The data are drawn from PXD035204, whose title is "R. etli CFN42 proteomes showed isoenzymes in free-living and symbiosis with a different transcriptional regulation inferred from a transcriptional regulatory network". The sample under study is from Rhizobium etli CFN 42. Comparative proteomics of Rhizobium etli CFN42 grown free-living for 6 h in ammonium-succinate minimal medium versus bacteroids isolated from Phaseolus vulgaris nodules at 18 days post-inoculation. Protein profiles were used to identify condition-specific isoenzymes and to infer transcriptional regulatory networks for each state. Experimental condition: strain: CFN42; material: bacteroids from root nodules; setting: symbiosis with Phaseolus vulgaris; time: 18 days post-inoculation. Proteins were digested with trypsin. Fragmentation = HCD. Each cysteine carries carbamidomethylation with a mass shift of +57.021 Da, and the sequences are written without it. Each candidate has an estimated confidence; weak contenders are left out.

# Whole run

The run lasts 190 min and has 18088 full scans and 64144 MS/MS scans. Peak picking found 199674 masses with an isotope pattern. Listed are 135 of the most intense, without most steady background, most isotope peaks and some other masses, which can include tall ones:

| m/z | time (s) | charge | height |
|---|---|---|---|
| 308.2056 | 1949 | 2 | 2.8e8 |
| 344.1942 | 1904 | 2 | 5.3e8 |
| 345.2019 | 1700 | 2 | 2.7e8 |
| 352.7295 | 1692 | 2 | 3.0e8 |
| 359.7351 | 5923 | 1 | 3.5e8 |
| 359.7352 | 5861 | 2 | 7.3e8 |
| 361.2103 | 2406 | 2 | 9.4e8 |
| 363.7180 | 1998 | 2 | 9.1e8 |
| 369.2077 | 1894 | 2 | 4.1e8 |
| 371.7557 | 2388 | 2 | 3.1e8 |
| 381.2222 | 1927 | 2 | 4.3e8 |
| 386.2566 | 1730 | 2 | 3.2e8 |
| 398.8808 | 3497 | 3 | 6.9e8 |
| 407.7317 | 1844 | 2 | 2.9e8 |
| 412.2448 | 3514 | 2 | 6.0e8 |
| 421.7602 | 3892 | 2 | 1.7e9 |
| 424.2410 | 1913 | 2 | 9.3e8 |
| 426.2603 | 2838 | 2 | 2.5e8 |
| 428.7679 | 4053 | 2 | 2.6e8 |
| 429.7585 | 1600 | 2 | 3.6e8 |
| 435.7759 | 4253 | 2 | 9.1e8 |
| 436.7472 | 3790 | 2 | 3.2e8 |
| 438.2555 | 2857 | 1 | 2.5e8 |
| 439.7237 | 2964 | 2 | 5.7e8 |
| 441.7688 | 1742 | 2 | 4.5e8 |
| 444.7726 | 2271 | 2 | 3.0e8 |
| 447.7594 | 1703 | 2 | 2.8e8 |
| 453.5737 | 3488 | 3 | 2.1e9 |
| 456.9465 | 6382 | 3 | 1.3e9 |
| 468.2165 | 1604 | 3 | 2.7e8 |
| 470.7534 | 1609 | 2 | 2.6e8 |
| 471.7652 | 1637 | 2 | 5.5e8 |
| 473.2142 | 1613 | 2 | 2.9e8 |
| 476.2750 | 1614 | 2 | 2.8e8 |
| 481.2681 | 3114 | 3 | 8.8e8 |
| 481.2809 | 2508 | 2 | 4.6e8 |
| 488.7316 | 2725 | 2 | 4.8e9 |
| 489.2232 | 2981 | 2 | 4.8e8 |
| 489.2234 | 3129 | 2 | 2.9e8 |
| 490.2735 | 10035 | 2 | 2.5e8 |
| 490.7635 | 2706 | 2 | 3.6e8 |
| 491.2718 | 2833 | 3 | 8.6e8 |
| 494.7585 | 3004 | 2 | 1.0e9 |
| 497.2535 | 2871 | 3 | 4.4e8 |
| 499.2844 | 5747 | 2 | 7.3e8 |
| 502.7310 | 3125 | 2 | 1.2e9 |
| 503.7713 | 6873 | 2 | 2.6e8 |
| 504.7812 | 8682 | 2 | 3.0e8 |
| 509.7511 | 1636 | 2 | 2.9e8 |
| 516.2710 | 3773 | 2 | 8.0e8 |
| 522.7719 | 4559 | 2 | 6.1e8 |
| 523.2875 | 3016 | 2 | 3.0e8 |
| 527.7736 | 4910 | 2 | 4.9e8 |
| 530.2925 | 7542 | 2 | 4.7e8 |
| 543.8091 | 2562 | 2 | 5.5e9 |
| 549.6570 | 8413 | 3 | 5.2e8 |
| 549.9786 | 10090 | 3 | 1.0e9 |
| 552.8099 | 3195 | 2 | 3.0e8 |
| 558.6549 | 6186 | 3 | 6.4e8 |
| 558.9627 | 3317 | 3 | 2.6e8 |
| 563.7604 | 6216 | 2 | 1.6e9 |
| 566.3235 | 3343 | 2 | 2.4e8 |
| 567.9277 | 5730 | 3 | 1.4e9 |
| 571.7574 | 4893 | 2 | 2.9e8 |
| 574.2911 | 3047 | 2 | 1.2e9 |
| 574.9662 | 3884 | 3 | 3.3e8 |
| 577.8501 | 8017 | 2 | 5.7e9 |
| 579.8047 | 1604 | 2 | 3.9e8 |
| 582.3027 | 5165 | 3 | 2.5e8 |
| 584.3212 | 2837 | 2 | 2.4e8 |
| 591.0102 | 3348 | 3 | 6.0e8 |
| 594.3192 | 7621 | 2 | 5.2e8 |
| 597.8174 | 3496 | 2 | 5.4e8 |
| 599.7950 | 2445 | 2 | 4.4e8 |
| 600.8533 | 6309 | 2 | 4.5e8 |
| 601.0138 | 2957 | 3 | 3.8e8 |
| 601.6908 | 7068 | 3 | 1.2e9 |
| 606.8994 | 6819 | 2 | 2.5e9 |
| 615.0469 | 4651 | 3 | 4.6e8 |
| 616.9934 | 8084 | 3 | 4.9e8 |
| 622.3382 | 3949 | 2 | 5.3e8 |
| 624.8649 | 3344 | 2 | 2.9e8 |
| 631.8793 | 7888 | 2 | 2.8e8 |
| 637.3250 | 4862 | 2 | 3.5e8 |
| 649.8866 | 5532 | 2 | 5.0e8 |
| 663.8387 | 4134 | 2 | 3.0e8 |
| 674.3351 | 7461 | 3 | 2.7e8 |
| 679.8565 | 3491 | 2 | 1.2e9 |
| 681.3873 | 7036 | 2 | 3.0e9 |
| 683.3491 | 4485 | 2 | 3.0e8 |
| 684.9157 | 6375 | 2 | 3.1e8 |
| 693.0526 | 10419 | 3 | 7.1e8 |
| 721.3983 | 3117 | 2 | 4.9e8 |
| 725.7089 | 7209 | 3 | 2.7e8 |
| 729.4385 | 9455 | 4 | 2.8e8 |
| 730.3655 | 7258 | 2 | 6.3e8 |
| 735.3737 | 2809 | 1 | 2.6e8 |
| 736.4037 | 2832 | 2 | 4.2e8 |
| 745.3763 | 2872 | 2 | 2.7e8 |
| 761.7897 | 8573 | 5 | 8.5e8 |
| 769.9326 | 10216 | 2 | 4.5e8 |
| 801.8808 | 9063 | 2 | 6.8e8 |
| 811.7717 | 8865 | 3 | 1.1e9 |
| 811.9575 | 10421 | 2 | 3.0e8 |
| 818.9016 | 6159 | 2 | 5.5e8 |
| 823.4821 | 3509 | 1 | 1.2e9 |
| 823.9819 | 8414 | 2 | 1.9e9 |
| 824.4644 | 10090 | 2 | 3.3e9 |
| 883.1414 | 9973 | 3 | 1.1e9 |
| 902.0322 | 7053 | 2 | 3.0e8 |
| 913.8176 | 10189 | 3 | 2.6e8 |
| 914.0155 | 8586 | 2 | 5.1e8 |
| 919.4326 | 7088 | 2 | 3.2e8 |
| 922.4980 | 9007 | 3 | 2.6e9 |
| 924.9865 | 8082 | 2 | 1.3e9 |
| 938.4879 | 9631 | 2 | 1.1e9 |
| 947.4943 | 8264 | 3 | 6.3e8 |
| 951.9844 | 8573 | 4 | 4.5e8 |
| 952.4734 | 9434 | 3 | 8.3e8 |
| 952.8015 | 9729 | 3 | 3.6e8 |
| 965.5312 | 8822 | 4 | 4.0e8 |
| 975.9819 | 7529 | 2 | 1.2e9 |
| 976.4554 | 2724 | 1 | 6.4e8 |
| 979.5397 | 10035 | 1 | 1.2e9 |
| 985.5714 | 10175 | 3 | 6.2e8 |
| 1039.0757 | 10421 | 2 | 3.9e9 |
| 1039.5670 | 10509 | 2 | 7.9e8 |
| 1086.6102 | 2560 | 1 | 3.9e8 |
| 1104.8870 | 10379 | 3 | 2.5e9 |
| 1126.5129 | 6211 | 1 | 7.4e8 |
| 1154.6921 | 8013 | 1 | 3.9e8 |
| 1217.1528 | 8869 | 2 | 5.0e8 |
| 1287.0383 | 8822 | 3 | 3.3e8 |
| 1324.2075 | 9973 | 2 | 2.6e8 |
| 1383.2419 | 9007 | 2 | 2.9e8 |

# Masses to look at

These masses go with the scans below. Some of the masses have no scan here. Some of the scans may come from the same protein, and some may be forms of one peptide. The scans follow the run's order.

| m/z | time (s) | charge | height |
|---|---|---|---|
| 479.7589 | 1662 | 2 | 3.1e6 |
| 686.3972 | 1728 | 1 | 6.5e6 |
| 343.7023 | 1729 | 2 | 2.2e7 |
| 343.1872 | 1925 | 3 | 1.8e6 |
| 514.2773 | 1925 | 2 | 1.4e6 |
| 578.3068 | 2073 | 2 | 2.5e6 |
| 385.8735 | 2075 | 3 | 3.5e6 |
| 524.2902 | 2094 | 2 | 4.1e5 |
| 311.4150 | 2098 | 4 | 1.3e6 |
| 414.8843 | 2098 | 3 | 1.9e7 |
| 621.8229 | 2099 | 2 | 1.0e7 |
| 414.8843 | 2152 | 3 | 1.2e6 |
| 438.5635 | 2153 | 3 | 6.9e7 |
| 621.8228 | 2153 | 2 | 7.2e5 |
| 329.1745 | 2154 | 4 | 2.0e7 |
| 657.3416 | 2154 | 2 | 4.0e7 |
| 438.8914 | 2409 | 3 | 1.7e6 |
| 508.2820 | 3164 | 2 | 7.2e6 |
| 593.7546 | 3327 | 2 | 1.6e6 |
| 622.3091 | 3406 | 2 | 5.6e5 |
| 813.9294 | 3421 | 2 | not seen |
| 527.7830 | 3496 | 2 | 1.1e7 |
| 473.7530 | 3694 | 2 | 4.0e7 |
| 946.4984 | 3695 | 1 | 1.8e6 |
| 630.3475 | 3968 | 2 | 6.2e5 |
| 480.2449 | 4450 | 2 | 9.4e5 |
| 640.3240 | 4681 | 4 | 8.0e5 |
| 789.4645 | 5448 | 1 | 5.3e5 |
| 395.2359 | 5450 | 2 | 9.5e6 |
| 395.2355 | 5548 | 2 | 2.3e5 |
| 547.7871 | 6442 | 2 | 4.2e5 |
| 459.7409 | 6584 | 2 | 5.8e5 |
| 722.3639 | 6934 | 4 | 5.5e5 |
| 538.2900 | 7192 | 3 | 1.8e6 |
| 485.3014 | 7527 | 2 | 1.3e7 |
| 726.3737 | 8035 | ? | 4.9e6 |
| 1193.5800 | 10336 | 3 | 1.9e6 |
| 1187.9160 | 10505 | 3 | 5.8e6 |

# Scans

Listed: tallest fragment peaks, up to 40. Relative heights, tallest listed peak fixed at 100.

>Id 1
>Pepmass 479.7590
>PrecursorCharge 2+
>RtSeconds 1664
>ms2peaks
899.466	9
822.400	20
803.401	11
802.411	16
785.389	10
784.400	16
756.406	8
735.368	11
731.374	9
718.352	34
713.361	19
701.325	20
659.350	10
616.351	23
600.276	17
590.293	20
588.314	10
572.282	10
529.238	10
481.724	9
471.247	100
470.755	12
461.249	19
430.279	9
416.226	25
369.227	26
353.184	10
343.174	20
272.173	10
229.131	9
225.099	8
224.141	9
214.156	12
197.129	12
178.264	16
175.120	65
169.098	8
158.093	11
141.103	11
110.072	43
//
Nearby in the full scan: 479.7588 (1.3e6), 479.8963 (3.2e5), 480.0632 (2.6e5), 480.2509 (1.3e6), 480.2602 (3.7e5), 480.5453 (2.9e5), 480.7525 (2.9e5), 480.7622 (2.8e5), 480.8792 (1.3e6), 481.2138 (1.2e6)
Peak labels: {"y1": 175.120, "y4": 430.279, "y6": 616.351, "y7": 731.374, "y8": 802.411, "b3": 343.174, "b5": 529.238, "b6": 600.276, "b7": 713.361, "b8": 784.400, "y1-NH3": 158.093, "y2-NH3": 229.131, "y8-NH3": 785.389, "a6": 572.282, "a8": 756.406, "prec-H2O++": 470.755, "prec-NH3++": 471.247}
Peptide matches:
* RADGEAIAR, probability 99%

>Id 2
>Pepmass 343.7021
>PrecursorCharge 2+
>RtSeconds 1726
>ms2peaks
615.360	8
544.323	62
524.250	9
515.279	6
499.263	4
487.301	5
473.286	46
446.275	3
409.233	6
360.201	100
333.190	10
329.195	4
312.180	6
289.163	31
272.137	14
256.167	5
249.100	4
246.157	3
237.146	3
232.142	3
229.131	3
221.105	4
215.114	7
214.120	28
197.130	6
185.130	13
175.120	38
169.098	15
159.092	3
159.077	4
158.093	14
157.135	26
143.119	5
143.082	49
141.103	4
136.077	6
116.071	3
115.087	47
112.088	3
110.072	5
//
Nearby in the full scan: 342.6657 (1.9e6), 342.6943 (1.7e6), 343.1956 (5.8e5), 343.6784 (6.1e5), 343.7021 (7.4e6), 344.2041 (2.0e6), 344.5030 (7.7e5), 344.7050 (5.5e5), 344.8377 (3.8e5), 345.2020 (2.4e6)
Peak labels: {"y1": 175.120, "y2": 232.142, "y3": 289.163, "y4": 360.201, "y5": 473.286, "y5++": 237.146, "y6": 544.323, "y7": 615.360, "b2": 143.082, "b3": 214.120, "y1-NH3": 158.093, "y2-NH3": 215.114, "y3-NH3": 272.137, "a2": 115.087, "AL-CO internal": 157.135, "AL internal": 185.130, "AAL internal": 256.167, "Imm-R-NH3": 112.088}
Peptide matches:
* AAALAGGR, probability 85%
* AAAIAGGR, probability 15%
Leucine and isoleucine cannot be told apart here.

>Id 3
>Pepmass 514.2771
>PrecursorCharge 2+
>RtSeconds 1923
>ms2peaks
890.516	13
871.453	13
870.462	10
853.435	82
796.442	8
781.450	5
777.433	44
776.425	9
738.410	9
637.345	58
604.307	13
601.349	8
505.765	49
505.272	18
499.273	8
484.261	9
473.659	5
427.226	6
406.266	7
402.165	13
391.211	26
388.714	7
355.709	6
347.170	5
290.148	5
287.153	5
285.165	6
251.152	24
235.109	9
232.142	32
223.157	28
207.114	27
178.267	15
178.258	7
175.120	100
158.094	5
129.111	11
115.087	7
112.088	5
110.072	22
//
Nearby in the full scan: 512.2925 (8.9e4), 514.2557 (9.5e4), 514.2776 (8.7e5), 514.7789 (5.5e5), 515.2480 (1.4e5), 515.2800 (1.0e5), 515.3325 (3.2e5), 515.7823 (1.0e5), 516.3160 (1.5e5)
Peak labels: {"y1": 175.120, "y2": 290.148, "y5": 637.345, "b2": 235.109, "b3": 391.211, "b5": 601.349, "b6": 738.410, "b7": 853.435, "b7++": 427.226, "y1-NH3": 158.094, "y6-NH3": 776.425, "y6-NH3++": 388.714, "a2": 207.114, "prec-H2O++": 505.272, "prec-NH3++": 505.765, "LH-CO internal": 223.157, "LH internal": 251.152, "Imm-H": 110.072, "Imm-R-NH3": 112.088}
Peptide matches:
* SFRPLHDR, probability 95%

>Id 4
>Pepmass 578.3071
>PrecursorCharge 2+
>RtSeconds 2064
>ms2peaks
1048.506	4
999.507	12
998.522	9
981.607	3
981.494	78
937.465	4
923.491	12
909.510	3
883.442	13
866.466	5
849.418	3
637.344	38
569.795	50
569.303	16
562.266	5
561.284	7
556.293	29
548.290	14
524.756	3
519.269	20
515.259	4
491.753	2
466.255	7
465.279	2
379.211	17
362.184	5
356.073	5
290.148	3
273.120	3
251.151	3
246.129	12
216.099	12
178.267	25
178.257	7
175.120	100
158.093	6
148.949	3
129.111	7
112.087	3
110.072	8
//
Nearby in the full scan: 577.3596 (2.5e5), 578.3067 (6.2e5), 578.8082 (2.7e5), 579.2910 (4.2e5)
Peak labels: {"y1": 175.120, "y2": 290.148, "y5": 637.344, "b2": 216.099, "b4": 519.269, "b7": 866.466, "b8": 981.494, "y1-NH3": 158.093, "y2-NH3": 273.120, "y7-NH3": 923.491, "prec-H2O++": 569.303, "prec-NH3++": 569.795, "LH internal": 251.151, "Imm-H": 110.072, "Imm-R-NH3": 112.087}
Peptide matches:
* TNFRPLHDR, probability 98%

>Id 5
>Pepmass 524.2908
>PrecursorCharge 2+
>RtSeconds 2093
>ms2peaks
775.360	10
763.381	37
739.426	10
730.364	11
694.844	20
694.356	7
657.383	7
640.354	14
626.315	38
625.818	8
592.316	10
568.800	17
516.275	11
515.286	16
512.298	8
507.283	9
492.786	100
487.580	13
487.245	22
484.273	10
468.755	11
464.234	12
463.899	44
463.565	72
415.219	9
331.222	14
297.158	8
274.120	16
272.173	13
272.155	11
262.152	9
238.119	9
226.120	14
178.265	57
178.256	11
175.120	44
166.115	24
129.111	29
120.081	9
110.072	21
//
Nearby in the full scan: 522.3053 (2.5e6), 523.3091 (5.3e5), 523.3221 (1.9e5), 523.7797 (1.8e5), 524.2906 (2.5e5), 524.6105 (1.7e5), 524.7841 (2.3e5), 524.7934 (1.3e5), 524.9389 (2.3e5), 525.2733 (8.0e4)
Peak labels: {"y1": 175.120, "y2": 272.173, "y5": 657.383, "y4-NH3": 512.298, "y5-NH3": 640.354, "y6-NH3": 739.426, "b3-H2O": 274.120, "prec-H2O++": 515.286, "Imm-F": 120.081}
Peptide matches:
* GSFVQTRPR, probability 80%
* other, probability 20%

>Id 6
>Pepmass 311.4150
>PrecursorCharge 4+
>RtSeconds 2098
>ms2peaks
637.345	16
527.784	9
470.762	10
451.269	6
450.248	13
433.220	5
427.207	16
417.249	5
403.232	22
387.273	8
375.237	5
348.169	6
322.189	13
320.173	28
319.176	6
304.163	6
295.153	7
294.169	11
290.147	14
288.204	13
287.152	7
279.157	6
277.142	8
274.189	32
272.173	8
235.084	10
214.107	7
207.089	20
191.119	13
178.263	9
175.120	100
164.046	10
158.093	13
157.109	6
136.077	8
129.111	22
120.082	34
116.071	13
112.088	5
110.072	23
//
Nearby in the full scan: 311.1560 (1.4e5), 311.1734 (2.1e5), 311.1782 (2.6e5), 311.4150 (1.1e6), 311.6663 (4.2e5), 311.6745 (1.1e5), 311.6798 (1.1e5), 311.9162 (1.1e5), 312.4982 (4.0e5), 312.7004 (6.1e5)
Relative to scan 4, this peptide measures about 87.03 Da heavier. Recurring here: scan 4's y1, y2 and y5.
Peak labels: {"y1": 175.120, "y2": 290.147, "y3": 427.207, "y3++": 214.107, "y5": 637.345, "y5++": 319.176, "y7++": 470.762, "y8++": 527.784, "y1-H2O": 157.109, "y1-NH3": 158.093, "Imm-H": 110.072, "Imm-R-NH3": 112.088, "Imm-F": 120.082}
Peptide matches:
* STNFRPLHDR, probability 99%

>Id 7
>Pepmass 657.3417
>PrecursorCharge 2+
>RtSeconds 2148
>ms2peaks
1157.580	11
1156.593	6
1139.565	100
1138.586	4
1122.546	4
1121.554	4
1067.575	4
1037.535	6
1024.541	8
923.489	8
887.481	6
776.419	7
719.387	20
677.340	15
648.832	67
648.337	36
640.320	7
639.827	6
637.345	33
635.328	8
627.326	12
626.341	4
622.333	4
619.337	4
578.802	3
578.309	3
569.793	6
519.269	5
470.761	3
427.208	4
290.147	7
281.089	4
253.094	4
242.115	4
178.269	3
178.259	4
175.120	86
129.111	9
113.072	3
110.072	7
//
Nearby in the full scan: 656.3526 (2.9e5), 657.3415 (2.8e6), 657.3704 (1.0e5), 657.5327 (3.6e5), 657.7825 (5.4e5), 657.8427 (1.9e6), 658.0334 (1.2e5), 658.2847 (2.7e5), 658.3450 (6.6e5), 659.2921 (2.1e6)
Compared with scan 6, the neutral mass is about 71.04 Da heavier. The peaks in common include that scan's y1, y2, y3, y5 and y7++.
Peak labels: {"y1": 175.120, "y2": 290.147, "y3": 427.208, "y5": 637.345, "y7++": 470.761, "y9++": 578.309, "b6": 677.340, "b8": 887.481, "b9": 1024.541, "b10": 1139.565, "y5-H2O": 619.337, "y6-NH3": 776.419, "y7-NH3": 923.489, "y8-NH3": 1037.535, "y8-NH3++": 519.269, "y9-NH3": 1138.586, "y9-NH3++": 569.793, "b3-H2O": 242.115, "b10-H2O": 1121.554, "b10-NH3": 1122.546, "prec-H2O++": 648.337, "prec-NH3++": 648.832, "HD internal": 253.094, "Imm-H": 110.072}
Peptide matches:
* ASTNFRPLHDR, probability 99%

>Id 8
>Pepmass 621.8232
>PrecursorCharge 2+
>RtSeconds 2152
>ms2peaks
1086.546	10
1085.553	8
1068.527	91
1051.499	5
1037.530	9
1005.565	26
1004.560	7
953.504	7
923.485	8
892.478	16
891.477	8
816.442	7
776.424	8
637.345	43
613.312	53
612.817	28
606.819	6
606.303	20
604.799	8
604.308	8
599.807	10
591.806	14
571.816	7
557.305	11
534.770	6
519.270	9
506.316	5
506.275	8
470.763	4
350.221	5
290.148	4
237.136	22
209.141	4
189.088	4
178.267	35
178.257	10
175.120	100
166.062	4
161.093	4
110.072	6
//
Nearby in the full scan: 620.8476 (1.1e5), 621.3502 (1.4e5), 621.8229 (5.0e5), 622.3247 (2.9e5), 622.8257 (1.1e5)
The same neutral mass as scan 6, at another charge. Shared peaks include scan 6's y1, y2, y5 and y7++.
Peak labels: {"y1": 175.120, "y2": 290.148, "y5": 637.345, "y7++": 470.763, "b2": 189.088, "b5": 606.303, "b7": 816.442, "b8": 953.504, "b9": 1068.527, "b9++": 534.770, "y6-NH3": 776.424, "y7-NH3": 923.485, "y8-NH3": 1037.530, "y8-NH3++": 519.270, "b9-NH3": 1051.499, "a2": 161.093, "prec-H2O++": 612.817, "prec-NH3++": 613.312, "Imm-H": 110.072}
Peptide matches:
* STNFRPLHDR, probability 99%

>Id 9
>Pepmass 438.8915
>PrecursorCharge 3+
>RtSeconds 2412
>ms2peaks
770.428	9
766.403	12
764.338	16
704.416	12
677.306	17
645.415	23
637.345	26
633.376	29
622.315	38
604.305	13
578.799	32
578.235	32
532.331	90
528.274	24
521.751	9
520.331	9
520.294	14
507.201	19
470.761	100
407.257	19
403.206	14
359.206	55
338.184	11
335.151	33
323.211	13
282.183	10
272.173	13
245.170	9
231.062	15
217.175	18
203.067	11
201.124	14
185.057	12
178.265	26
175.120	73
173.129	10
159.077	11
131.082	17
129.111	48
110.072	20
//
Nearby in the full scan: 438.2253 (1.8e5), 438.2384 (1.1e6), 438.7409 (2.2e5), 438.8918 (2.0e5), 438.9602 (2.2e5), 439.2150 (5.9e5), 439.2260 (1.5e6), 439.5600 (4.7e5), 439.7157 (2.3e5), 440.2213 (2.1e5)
Compared with scan 7, this peptide measures about 0.98 Da heavier. Recurring here: scan 7's y1, y5 and y7++. Moved by the same mass, divided by the ion's charge: scan 7's y9++ to 578.799.
Peak labels: {"y1": 175.120, "y5": 637.345, "y7++": 470.761, "y8++": 528.274, "y9++": 578.799, "y10++": 622.315, "b2": 159.077, "a2": 131.082, "Imm-H": 110.072}
Peptide matches:
* ASTN(+0.98)FRPLHDR, probability 99%

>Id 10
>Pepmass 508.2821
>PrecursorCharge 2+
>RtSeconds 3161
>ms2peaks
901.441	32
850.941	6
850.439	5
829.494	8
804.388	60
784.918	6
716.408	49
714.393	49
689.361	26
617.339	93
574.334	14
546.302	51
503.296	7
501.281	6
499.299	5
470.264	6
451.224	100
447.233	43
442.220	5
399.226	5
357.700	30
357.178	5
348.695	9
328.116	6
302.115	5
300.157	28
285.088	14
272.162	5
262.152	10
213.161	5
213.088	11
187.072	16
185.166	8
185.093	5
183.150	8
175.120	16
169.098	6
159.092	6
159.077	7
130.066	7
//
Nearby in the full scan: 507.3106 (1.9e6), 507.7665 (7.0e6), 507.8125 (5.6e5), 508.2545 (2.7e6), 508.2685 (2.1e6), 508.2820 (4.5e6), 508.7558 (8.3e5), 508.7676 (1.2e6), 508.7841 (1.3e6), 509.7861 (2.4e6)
Peak labels: {"y1": 175.120, "y5": 447.233, "y6": 546.302, "y7": 617.339, "y8": 716.408, "y9": 829.494, "b2": 187.072, "b3": 300.157, "b4": 399.226, "b5": 470.264, "a2": 159.077, "a3": 272.162, "IV-CO internal": 185.166, "IV internal": 213.161}
Peptide matches:
* GEIVAVGSGAR, probability 99%

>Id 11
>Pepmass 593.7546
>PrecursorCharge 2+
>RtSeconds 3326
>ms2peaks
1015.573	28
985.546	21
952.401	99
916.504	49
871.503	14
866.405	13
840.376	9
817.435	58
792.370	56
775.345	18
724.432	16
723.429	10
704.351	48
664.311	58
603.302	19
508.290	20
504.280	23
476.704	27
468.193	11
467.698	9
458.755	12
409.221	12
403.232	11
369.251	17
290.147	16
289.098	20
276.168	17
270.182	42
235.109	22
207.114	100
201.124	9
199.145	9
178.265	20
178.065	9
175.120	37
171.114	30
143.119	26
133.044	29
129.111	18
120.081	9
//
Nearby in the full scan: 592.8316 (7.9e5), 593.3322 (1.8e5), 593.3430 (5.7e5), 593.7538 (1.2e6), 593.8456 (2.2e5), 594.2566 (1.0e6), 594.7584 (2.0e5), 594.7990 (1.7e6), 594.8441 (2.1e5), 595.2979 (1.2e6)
Peak labels: {"y1": 175.120, "y2": 290.147, "y3": 403.232, "y4": 504.280, "y5": 664.311, "y6": 792.370, "y7": 952.401, "y7++": 476.704, "b2": 235.109, "y6-NH3": 775.345, "y7-H2O++": 467.698, "y7-NH3++": 468.193, "a2": 207.114, "CQ internal": 289.098, "Imm-F": 120.081, "Imm-C(cam)": 133.044}
Peptide matches:
* SFCQCTLDR, probability 99%

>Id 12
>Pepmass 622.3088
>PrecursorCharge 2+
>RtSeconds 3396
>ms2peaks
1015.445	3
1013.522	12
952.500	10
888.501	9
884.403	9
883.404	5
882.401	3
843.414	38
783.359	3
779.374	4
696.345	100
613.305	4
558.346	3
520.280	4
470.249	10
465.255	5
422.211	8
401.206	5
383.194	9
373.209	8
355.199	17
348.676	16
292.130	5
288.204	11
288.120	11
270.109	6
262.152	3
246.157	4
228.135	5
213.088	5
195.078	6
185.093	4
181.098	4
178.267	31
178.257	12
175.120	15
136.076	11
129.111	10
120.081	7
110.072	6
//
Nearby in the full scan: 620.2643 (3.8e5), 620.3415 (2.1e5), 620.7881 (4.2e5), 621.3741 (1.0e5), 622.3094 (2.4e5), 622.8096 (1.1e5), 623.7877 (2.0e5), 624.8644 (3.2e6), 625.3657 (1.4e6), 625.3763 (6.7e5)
Peak labels: {"y1": 175.120, "y2": 262.152, "y4": 470.249, "y6": 696.345, "y6++": 348.676, "y7": 843.414, "y7++": 422.211, "y9": 1013.522, "b3": 288.120, "b4": 401.206, "b2-H2O": 213.088, "b3-H2O": 270.109, "b4-H2O": 383.194, "a4": 373.209, "prec-H2O++": 613.305, "Imm-H": 110.072, "Imm-F": 120.081}
Peptide matches:
* ETGLFPEAHSR, probability 99%

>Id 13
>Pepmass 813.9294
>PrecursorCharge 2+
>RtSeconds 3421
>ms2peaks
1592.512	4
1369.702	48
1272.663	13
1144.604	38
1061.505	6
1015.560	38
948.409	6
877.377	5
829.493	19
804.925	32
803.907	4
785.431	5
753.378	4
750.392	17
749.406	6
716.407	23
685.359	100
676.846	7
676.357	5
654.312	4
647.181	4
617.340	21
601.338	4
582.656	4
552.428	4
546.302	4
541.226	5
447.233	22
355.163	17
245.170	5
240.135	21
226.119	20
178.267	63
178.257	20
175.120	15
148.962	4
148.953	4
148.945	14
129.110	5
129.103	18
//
Compared with scan 10, this peptide measures about 611.29 Da heavier. Shared peaks include scan 10's y1, y5, y6, y7, y8 and y9.
Peak labels: {"y1": 175.120, "y5": 447.233, "y6": 546.302, "y7": 617.340, "y8": 716.407, "y9": 829.493, "y11": 1015.560, "y12": 1144.604, "y13": 1272.663, "y14": 1369.702, "y14++": 685.359, "y15++": 749.406, "y14-H2O++": 676.357, "y14-NH3++": 676.846, "b2-H2O": 240.135, "prec-H2O++": 804.925, "PQ internal": 226.119, "PQE internal": 355.163, "PQEGE internal": 541.226, "PQEGEI internal": 654.312}
Peptide matches:
* EKPQEGEIVAVGSGAR, probability 99%

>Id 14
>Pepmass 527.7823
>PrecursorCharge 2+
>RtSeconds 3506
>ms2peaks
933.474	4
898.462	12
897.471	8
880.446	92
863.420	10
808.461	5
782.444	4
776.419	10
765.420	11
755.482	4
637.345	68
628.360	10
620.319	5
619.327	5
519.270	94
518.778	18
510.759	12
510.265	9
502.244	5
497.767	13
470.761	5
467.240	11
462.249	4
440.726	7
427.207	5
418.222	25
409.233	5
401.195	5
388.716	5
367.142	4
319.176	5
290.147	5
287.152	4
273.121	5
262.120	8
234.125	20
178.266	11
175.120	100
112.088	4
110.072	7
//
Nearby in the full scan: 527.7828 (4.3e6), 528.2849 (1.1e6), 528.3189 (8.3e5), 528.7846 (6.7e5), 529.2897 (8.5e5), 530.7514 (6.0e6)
Against scan 4, the neutral mass is about 101.05 Da lighter. Recurring here: scan 4's y1, y2 and y5. Shifted by that mass: scan 4's b4 to 418.222 (b3 here), b7 to 765.420 (b6 here), b8 to 880.446 (b7 here).
Peak labels: {"y1": 175.120, "y2": 290.147, "y3": 427.207, "y5": 637.345, "y5++": 319.176, "y7++": 470.761, "b2": 262.120, "b3": 418.222, "b5": 628.360, "b6": 765.420, "b7": 880.446, "b7++": 440.726, "y2-NH3": 273.121, "y5-NH3": 620.319, "y6-NH3": 776.419, "y6-NH3++": 388.716, "y7-NH3++": 462.249, "b3-NH3": 401.195, "b7-NH3": 863.420, "a2": 234.125, "prec-H2O++": 518.778, "prec-NH3++": 519.270, "Imm-H": 110.072, "Imm-R-NH3": 112.088}
Peptide matches:
* NFRPLHDR, probability 99%

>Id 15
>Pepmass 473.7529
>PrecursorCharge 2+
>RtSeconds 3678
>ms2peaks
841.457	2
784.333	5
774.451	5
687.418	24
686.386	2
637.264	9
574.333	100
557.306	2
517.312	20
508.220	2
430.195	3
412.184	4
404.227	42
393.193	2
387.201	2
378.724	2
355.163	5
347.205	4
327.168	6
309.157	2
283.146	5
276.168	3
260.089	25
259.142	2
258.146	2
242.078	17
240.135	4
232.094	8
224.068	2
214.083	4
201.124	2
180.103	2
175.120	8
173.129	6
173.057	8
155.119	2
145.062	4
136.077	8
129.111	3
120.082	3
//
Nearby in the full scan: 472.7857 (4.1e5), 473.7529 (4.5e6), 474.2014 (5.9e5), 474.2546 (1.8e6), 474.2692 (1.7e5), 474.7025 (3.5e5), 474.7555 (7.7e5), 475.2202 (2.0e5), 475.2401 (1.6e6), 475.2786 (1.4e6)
Peak labels: {"y1": 175.120, "y2": 276.168, "y3": 347.205, "y4": 404.227, "y5": 517.312, "y6": 574.333, "y7": 687.418, "y8": 774.451, "b2": 173.057, "b3": 260.089, "b5": 430.195, "y2-NH3": 259.142, "y4-NH3": 387.201, "y6-NH3": 557.306, "y8-H2O++": 378.724, "b3-H2O": 242.078, "b4-H2O": 355.163, "b5-H2O": 412.184, "a2": 145.062, "a3": 232.094, "SL-CO internal": 173.129, "SL internal": 201.124, "GSL-H2O internal": 240.135, "GSL internal": 258.146}
Peptide matches:
* DGSLGLGATR, probability 99%

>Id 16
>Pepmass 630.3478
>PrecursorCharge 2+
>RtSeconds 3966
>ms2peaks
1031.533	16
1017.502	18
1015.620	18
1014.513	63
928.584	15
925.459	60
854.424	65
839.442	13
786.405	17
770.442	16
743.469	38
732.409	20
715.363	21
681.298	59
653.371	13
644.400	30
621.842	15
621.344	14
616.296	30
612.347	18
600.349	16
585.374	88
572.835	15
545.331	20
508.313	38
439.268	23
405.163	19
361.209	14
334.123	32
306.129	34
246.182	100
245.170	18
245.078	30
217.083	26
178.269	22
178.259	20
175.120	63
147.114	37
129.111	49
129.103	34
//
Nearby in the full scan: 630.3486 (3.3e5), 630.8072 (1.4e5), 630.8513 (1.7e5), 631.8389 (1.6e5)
Peak labels: {"y1": 147.114, "y2": 246.182, "y3": 361.209, "y5": 545.331, "y6": 644.400, "y7": 743.469, "y9": 928.584, "y10": 1015.620, "y10++": 508.313, "y11++": 572.835, "b2": 245.078, "b6": 616.296, "b7": 715.363, "b8": 786.405, "b10": 1014.513, "y1-H2O": 129.103, "a2": 217.083, "prec-H2O++": 621.344, "prec-H2O++ 13C": 621.842}
Peptide matches:
* DESGKVVALDVK, probability 99%

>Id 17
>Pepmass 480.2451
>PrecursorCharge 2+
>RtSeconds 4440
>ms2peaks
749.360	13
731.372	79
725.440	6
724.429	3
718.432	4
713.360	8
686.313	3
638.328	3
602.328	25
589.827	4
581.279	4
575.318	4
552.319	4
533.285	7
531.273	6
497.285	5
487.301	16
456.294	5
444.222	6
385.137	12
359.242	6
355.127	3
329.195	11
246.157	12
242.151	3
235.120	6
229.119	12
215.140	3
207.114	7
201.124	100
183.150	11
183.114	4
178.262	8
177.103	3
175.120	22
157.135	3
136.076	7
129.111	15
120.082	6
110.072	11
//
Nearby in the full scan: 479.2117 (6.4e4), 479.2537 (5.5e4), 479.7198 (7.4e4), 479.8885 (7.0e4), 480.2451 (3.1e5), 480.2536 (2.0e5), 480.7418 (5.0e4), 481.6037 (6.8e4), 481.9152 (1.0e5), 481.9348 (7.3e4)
Peak labels: {"y1": 175.120, "y2": 246.157, "y3": 359.242, "y4": 487.301, "y5": 602.328, "y6": 731.372, "b2": 229.119, "y6-H2O": 713.360, "a2": 201.124, "QL internal": 242.151}
Peptide matches:
* DIEDQLAR, probability 95%

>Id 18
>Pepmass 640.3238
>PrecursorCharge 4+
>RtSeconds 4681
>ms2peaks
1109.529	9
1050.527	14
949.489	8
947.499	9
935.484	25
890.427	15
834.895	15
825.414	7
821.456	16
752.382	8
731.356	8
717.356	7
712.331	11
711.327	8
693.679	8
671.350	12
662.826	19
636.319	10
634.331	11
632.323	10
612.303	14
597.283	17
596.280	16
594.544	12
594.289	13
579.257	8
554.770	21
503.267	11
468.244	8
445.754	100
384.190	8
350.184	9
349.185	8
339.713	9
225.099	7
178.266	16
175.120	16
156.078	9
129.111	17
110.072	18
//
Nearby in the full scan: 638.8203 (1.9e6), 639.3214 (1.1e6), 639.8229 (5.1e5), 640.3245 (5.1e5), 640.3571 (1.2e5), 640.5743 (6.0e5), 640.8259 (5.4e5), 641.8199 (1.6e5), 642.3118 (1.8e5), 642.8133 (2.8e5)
Peak labels: {"y1": 175.120, "y5++": 339.713, "y7++": 445.754, "y8++": 503.267, "y11++": 662.826, "y12++": 731.356, "y15++": 890.427, "y18+++": 693.679, "y19+++": 717.356, "b16++": 834.895, "Imm-H": 110.072}
Peptide matches:
* IASHASIVGFNHGFDDPDRPIHR, probability 90%

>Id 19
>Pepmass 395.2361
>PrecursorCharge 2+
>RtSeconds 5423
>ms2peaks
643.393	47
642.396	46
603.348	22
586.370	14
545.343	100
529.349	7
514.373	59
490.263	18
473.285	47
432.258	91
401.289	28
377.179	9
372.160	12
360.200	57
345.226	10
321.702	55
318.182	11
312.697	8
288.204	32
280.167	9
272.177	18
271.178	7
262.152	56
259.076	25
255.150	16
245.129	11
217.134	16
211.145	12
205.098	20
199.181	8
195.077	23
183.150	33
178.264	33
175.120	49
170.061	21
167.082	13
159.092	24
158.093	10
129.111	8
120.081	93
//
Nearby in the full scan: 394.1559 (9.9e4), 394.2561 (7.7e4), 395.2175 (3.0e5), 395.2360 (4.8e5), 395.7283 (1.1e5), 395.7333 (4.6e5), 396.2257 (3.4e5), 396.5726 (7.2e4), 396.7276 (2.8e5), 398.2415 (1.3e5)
Peak labels: {"y1": 175.120, "y2": 288.204, "y3": 345.226, "y4": 432.258, "y5": 545.343, "y6": 642.396, "y6++": 321.702, "b2": 245.129, "y1-NH3": 158.093, "y2-NH3": 271.178, "y6-H2O++": 312.697, "a2": 217.134, "PL-CO internal": 183.150, "PL internal": 211.145, "Imm-F": 120.081}
Peptide matches:
* FPLSGLR, probability 99%
Probably co-isolated: FGLLGAGR, 2+, precursor 395.73. Ions: b2 205.098, b3 318.182, y4 360.200, y5 473.285, y6 586.370, y7 643.393

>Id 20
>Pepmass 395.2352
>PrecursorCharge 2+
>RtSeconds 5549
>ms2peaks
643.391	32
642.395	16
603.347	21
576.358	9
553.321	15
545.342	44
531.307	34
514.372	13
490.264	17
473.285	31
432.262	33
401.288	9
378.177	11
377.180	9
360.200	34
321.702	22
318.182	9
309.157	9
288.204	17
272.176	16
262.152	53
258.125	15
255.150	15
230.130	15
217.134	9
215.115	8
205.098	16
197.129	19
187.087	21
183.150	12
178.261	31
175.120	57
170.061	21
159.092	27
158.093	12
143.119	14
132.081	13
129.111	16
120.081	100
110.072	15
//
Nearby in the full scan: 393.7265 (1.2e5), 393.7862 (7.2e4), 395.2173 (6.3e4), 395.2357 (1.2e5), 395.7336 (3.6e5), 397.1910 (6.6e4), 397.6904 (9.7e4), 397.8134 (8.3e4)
The same precursor as scan 19, but 2 min later. Recurring here: that scan's y1, y2, y4, y5, y6 and y6++.
Peak labels: {"y1": 175.120, "y2": 288.204, "y4": 432.262, "y5": 545.342, "y6": 642.395, "y6++": 321.702, "y1-NH3": 158.093, "a2": 217.134, "Imm-F": 120.081}
Peptide matches:
* FPLSGLR, probability 98%

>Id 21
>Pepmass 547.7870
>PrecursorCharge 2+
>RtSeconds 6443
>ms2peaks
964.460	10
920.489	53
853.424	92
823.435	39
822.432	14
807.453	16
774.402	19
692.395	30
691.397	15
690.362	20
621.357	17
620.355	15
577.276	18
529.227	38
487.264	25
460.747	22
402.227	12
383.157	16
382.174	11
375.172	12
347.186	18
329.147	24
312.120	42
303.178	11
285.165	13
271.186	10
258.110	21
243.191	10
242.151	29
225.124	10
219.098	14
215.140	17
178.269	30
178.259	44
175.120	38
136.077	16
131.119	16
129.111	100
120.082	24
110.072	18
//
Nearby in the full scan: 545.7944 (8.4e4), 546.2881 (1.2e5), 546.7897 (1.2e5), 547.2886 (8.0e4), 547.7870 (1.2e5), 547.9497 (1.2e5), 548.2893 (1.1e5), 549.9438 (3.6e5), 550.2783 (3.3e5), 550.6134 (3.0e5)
Peak labels: {"y1": 175.120, "y4": 577.276, "y5": 690.362, "y6": 853.424, "b2": 242.151, "y7-NH3": 964.460, "b2-NH3": 225.124, "Imm-Y": 136.077}
Peptide matches:
* LQYLSWER, probability 99%

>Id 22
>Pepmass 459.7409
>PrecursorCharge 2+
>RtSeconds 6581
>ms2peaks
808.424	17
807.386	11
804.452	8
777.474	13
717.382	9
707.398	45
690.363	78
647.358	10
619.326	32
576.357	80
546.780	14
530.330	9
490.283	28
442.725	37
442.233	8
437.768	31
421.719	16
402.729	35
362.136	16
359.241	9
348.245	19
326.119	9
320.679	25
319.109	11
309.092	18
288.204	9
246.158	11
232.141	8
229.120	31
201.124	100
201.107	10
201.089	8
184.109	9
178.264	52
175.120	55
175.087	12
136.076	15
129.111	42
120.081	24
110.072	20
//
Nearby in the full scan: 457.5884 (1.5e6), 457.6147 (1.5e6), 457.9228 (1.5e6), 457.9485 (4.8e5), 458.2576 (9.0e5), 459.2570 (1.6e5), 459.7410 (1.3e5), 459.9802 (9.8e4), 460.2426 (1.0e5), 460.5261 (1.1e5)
Peak labels: {"y1": 175.120, "y2": 246.158, "y3": 359.241, "y4": 490.283, "y5": 619.326, "y6": 690.363, "b2": 229.120, "a2": 201.124}
Peptide matches:
* DLAEMIAR, probability 99%

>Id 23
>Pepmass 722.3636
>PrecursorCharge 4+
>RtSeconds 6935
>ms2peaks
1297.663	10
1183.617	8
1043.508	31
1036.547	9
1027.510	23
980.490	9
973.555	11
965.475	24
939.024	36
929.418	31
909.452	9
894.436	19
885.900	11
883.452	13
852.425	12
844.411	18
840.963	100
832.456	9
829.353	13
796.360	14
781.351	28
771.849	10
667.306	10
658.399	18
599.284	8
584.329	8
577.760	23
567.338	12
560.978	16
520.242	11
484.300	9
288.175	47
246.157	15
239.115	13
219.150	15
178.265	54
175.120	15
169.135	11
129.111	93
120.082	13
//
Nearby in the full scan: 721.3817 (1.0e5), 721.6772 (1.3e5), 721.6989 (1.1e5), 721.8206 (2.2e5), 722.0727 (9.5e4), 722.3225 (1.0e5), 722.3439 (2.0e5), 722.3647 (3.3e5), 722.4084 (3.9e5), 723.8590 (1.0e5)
Peak labels: {"y1": 175.120, "y2": 246.157, "y12++": 667.306, "y16++": 844.411, "y24+++": 883.452, "b2": 239.115, "Imm-F": 120.082}
Peptide matches:
* THPQSLHVWLPLSGSHTEDGFVSQAR, probability 60%
* other, probability 40%

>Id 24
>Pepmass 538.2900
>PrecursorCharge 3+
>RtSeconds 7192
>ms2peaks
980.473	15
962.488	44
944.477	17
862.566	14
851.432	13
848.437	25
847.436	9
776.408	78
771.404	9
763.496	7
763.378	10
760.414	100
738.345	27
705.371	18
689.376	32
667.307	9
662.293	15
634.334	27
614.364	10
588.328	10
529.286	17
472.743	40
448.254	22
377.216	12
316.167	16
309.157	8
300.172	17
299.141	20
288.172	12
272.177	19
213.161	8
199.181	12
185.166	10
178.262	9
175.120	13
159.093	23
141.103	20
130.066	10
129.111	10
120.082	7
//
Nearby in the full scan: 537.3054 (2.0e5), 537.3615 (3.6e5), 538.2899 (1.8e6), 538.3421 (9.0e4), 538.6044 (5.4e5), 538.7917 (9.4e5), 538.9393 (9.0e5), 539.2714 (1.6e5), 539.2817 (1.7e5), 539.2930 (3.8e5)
Peak labels: no ion series assigned
Peptide matches: none found

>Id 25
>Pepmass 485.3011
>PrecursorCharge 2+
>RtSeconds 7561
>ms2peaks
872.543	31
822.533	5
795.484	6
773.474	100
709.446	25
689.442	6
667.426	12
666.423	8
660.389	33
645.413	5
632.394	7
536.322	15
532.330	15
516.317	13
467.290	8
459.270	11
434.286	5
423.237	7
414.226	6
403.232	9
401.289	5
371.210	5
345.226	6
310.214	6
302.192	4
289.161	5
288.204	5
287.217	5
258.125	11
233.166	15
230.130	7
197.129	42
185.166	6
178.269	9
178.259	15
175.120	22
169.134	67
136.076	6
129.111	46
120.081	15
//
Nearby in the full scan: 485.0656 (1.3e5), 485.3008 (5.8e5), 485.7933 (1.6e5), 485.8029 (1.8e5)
Peak labels: {"y1": 175.120, "y2": 288.204, "y3": 401.289, "y4": 532.330, "y5": 660.389, "y6": 773.474, "y7": 872.543, "b2": 197.129, "b3": 310.214, "b7": 795.484, "a2": 169.134}
Peptide matches:
* PVLQMILR, probability 90%

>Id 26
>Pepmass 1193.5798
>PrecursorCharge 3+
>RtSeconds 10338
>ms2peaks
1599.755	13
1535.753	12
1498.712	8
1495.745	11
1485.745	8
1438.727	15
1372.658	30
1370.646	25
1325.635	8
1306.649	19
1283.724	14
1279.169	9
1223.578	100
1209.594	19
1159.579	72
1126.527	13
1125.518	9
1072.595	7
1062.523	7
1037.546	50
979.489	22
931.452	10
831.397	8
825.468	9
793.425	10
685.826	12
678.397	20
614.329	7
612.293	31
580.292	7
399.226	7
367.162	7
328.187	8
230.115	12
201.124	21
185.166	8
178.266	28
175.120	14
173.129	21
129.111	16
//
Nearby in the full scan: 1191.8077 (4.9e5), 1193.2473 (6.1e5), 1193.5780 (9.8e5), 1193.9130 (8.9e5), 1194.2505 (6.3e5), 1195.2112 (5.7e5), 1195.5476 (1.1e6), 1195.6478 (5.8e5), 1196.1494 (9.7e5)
Peak labels: {"y1": 175.120, "y6": 678.397, "y7": 793.425, "y9": 979.489, "y10": 1126.527, "y11": 1223.578, "y11++": 612.293, "y12": 1370.646, "y12++": 685.826, "y13": 1498.712, "y14": 1599.755, "b2": 201.124, "b12": 1325.635, "b13": 1438.727, "b14": 1495.745, "y10-CH4SO": 1062.523, "y11-CH4SO": 1159.579, "y11-CH4SO++": 580.292, "y12-CH4SO": 1306.649, "y14-CH4SO": 1535.753, "b18-H2O++": 931.452, "a2": 173.129, "TQ internal": 230.115}
Peptide matches:
* SILGPDYIVHDDLGPDATVTQFPM(+15.99)GEDTAFALR selected as M+1, probability 90%

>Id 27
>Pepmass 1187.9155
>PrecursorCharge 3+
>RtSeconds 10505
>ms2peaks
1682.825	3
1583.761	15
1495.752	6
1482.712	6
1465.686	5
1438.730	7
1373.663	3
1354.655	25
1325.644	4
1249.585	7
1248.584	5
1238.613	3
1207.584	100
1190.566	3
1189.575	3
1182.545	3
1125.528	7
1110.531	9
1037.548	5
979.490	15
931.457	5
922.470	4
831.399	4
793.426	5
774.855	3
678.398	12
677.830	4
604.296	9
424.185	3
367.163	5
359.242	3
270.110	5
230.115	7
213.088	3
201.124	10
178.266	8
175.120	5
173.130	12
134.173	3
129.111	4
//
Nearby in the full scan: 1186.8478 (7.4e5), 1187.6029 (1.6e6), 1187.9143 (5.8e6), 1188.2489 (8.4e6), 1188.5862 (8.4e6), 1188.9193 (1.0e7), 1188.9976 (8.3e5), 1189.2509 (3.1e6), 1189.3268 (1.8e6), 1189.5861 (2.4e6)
Peak labels: {"y1": 175.120, "y3": 359.242, "y6": 678.398, "y7": 793.426, "y8": 922.470, "y9": 979.490, "y10": 1110.531, "y11": 1207.584, "y11++": 604.296, "y12": 1354.655, "y12++": 677.830, "y13": 1482.712, "y14": 1583.761, "y15": 1682.825, "b2": 201.124, "b12": 1325.644, "b13": 1438.730, "b14": 1495.752, "y11-H2O": 1189.575, "y11-NH3": 1190.566, "y13-NH3": 1465.686, "b18-H2O++": 931.457, "a2": 173.130, "PD internal": 213.088, "TQ internal": 230.115, "GPD internal": 270.110}
Peptide matches:
* SILGPDYIVHDDLGPDATVTQFPMGEDTAFALR, probability 99%

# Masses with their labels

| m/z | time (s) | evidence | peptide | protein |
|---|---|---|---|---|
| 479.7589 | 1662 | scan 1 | RADGEAIAR | Hypothetical conserved protein (Q2JYR0) |
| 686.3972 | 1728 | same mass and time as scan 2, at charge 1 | AAALAGGR | pstC |
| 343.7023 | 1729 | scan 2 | AAALAGGR | pstC |
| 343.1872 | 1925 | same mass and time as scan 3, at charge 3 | SFRPLHDR | a variant or close relative of groESch1 |
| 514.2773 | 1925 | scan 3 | SFRPLHDR | a variant or close relative of groESch1 |
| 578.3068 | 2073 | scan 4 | TNFRPLHDR | groESch1 |
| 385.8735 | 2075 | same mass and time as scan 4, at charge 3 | TNFRPLHDR | groESch1 |
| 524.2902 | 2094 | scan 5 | GSFVQTRPR (uncertain) | Transcriptional regulator protein, GntR family (Q2JZA7), if the peptide is right |
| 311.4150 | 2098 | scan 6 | STNFRPLHDR | groESch1 |
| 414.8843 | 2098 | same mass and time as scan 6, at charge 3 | STNFRPLHDR | groESch1 |
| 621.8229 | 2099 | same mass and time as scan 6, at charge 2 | STNFRPLHDR | groESch1 |
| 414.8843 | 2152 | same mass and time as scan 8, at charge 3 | STNFRPLHDR | groESch1 |
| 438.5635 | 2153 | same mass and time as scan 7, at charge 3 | ASTNFRPLHDR | groESch1 |
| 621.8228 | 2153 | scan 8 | STNFRPLHDR | groESch1 |
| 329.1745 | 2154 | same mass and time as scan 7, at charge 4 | ASTNFRPLHDR | groESch1 |
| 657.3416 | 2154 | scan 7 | ASTNFRPLHDR | groESch1 |
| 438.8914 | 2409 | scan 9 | ASTN(+0.98)FRPLHDR | groESch1 |
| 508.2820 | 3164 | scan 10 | GEIVAVGSGAR | groESch1 |
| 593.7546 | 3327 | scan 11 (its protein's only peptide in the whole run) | SFCQCTLDR | Hypothetical conserved membrane protein (Q2K839) (rests on one peptide) |
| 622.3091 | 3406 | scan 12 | ETGLFPEAHSR | Hypothetical conserved protein (Q2JYR0) |
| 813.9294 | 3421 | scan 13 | EKPQEGEIVAVGSGAR | groESch1 |
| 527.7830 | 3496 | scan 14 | NFRPLHDR | groESch1 |
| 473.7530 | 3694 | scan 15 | DGSLGLGATR | pstC |
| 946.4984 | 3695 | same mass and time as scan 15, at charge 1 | DGSLGLGATR | pstC |
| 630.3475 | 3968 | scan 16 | DESGKVVALDVK | groESch1 |
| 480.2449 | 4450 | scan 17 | DIEDQLAR | Hypothetical conserved protein (Q2JYR0) |
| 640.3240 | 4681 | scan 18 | IASHASIVGFNHGFDDPDRPIHR | Hypothetical conserved protein (Q2JYR0) |
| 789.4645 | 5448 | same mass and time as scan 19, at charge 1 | FPLSGLR | pssH |
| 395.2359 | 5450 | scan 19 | FPLSGLR | pssH |
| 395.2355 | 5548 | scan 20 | FPLSGLR | pssH |
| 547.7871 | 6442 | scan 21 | LQYLSWER | Hypothetical conserved protein (Q2JYR0) |
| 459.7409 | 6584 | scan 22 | DLAEMIAR | sqdB |
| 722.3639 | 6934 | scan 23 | THPQSLHVWLPLSGSHTEDGFVSQAR (uncertain) | Transcriptional regulator protein, GntR family (Q2JZA7), if the peptide is right |
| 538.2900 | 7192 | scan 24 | not assigned | - |
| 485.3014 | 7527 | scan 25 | PVLQMILR | rpsI |
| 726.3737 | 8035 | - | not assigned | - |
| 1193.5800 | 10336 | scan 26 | SILGPDYIVHDDLGPDATVTQFPM(+15.99)GEDTAFALR selected as M+1 | pssH |
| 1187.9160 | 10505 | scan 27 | SILGPDYIVHDDLGPDATVTQFPMGEDTAFALR | pssH |

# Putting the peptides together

- Scans 1, 12, 17, 18 and 21: 5 peptides of Hypothetical conserved protein (RHE_PF00386, Q2JYR0). These scans cover residues 20-27, 113-135, 207-214, 285-295 and 476-484 of its 550 residues.
- Scans 2 and 15: 2 peptides of Phosphate transport system permease protein (pstC, Q2KCV7). These scans cover residues 25-32 and 377-386 of its 493 residues.
- Scans 3, 4, 6, 7, 8, 9, 10, 13, 14 and 16: 8 peptides of Co-chaperonin GroES (groESch1, Q2KBZ6) or of its close relatives.
- Scans 19, 20, 26 and 27: 2 peptides of Glycosyltransferase protein (pssH, Q2K5A2). These scans cover residues 170-202 and 281-287 of its 321 residues.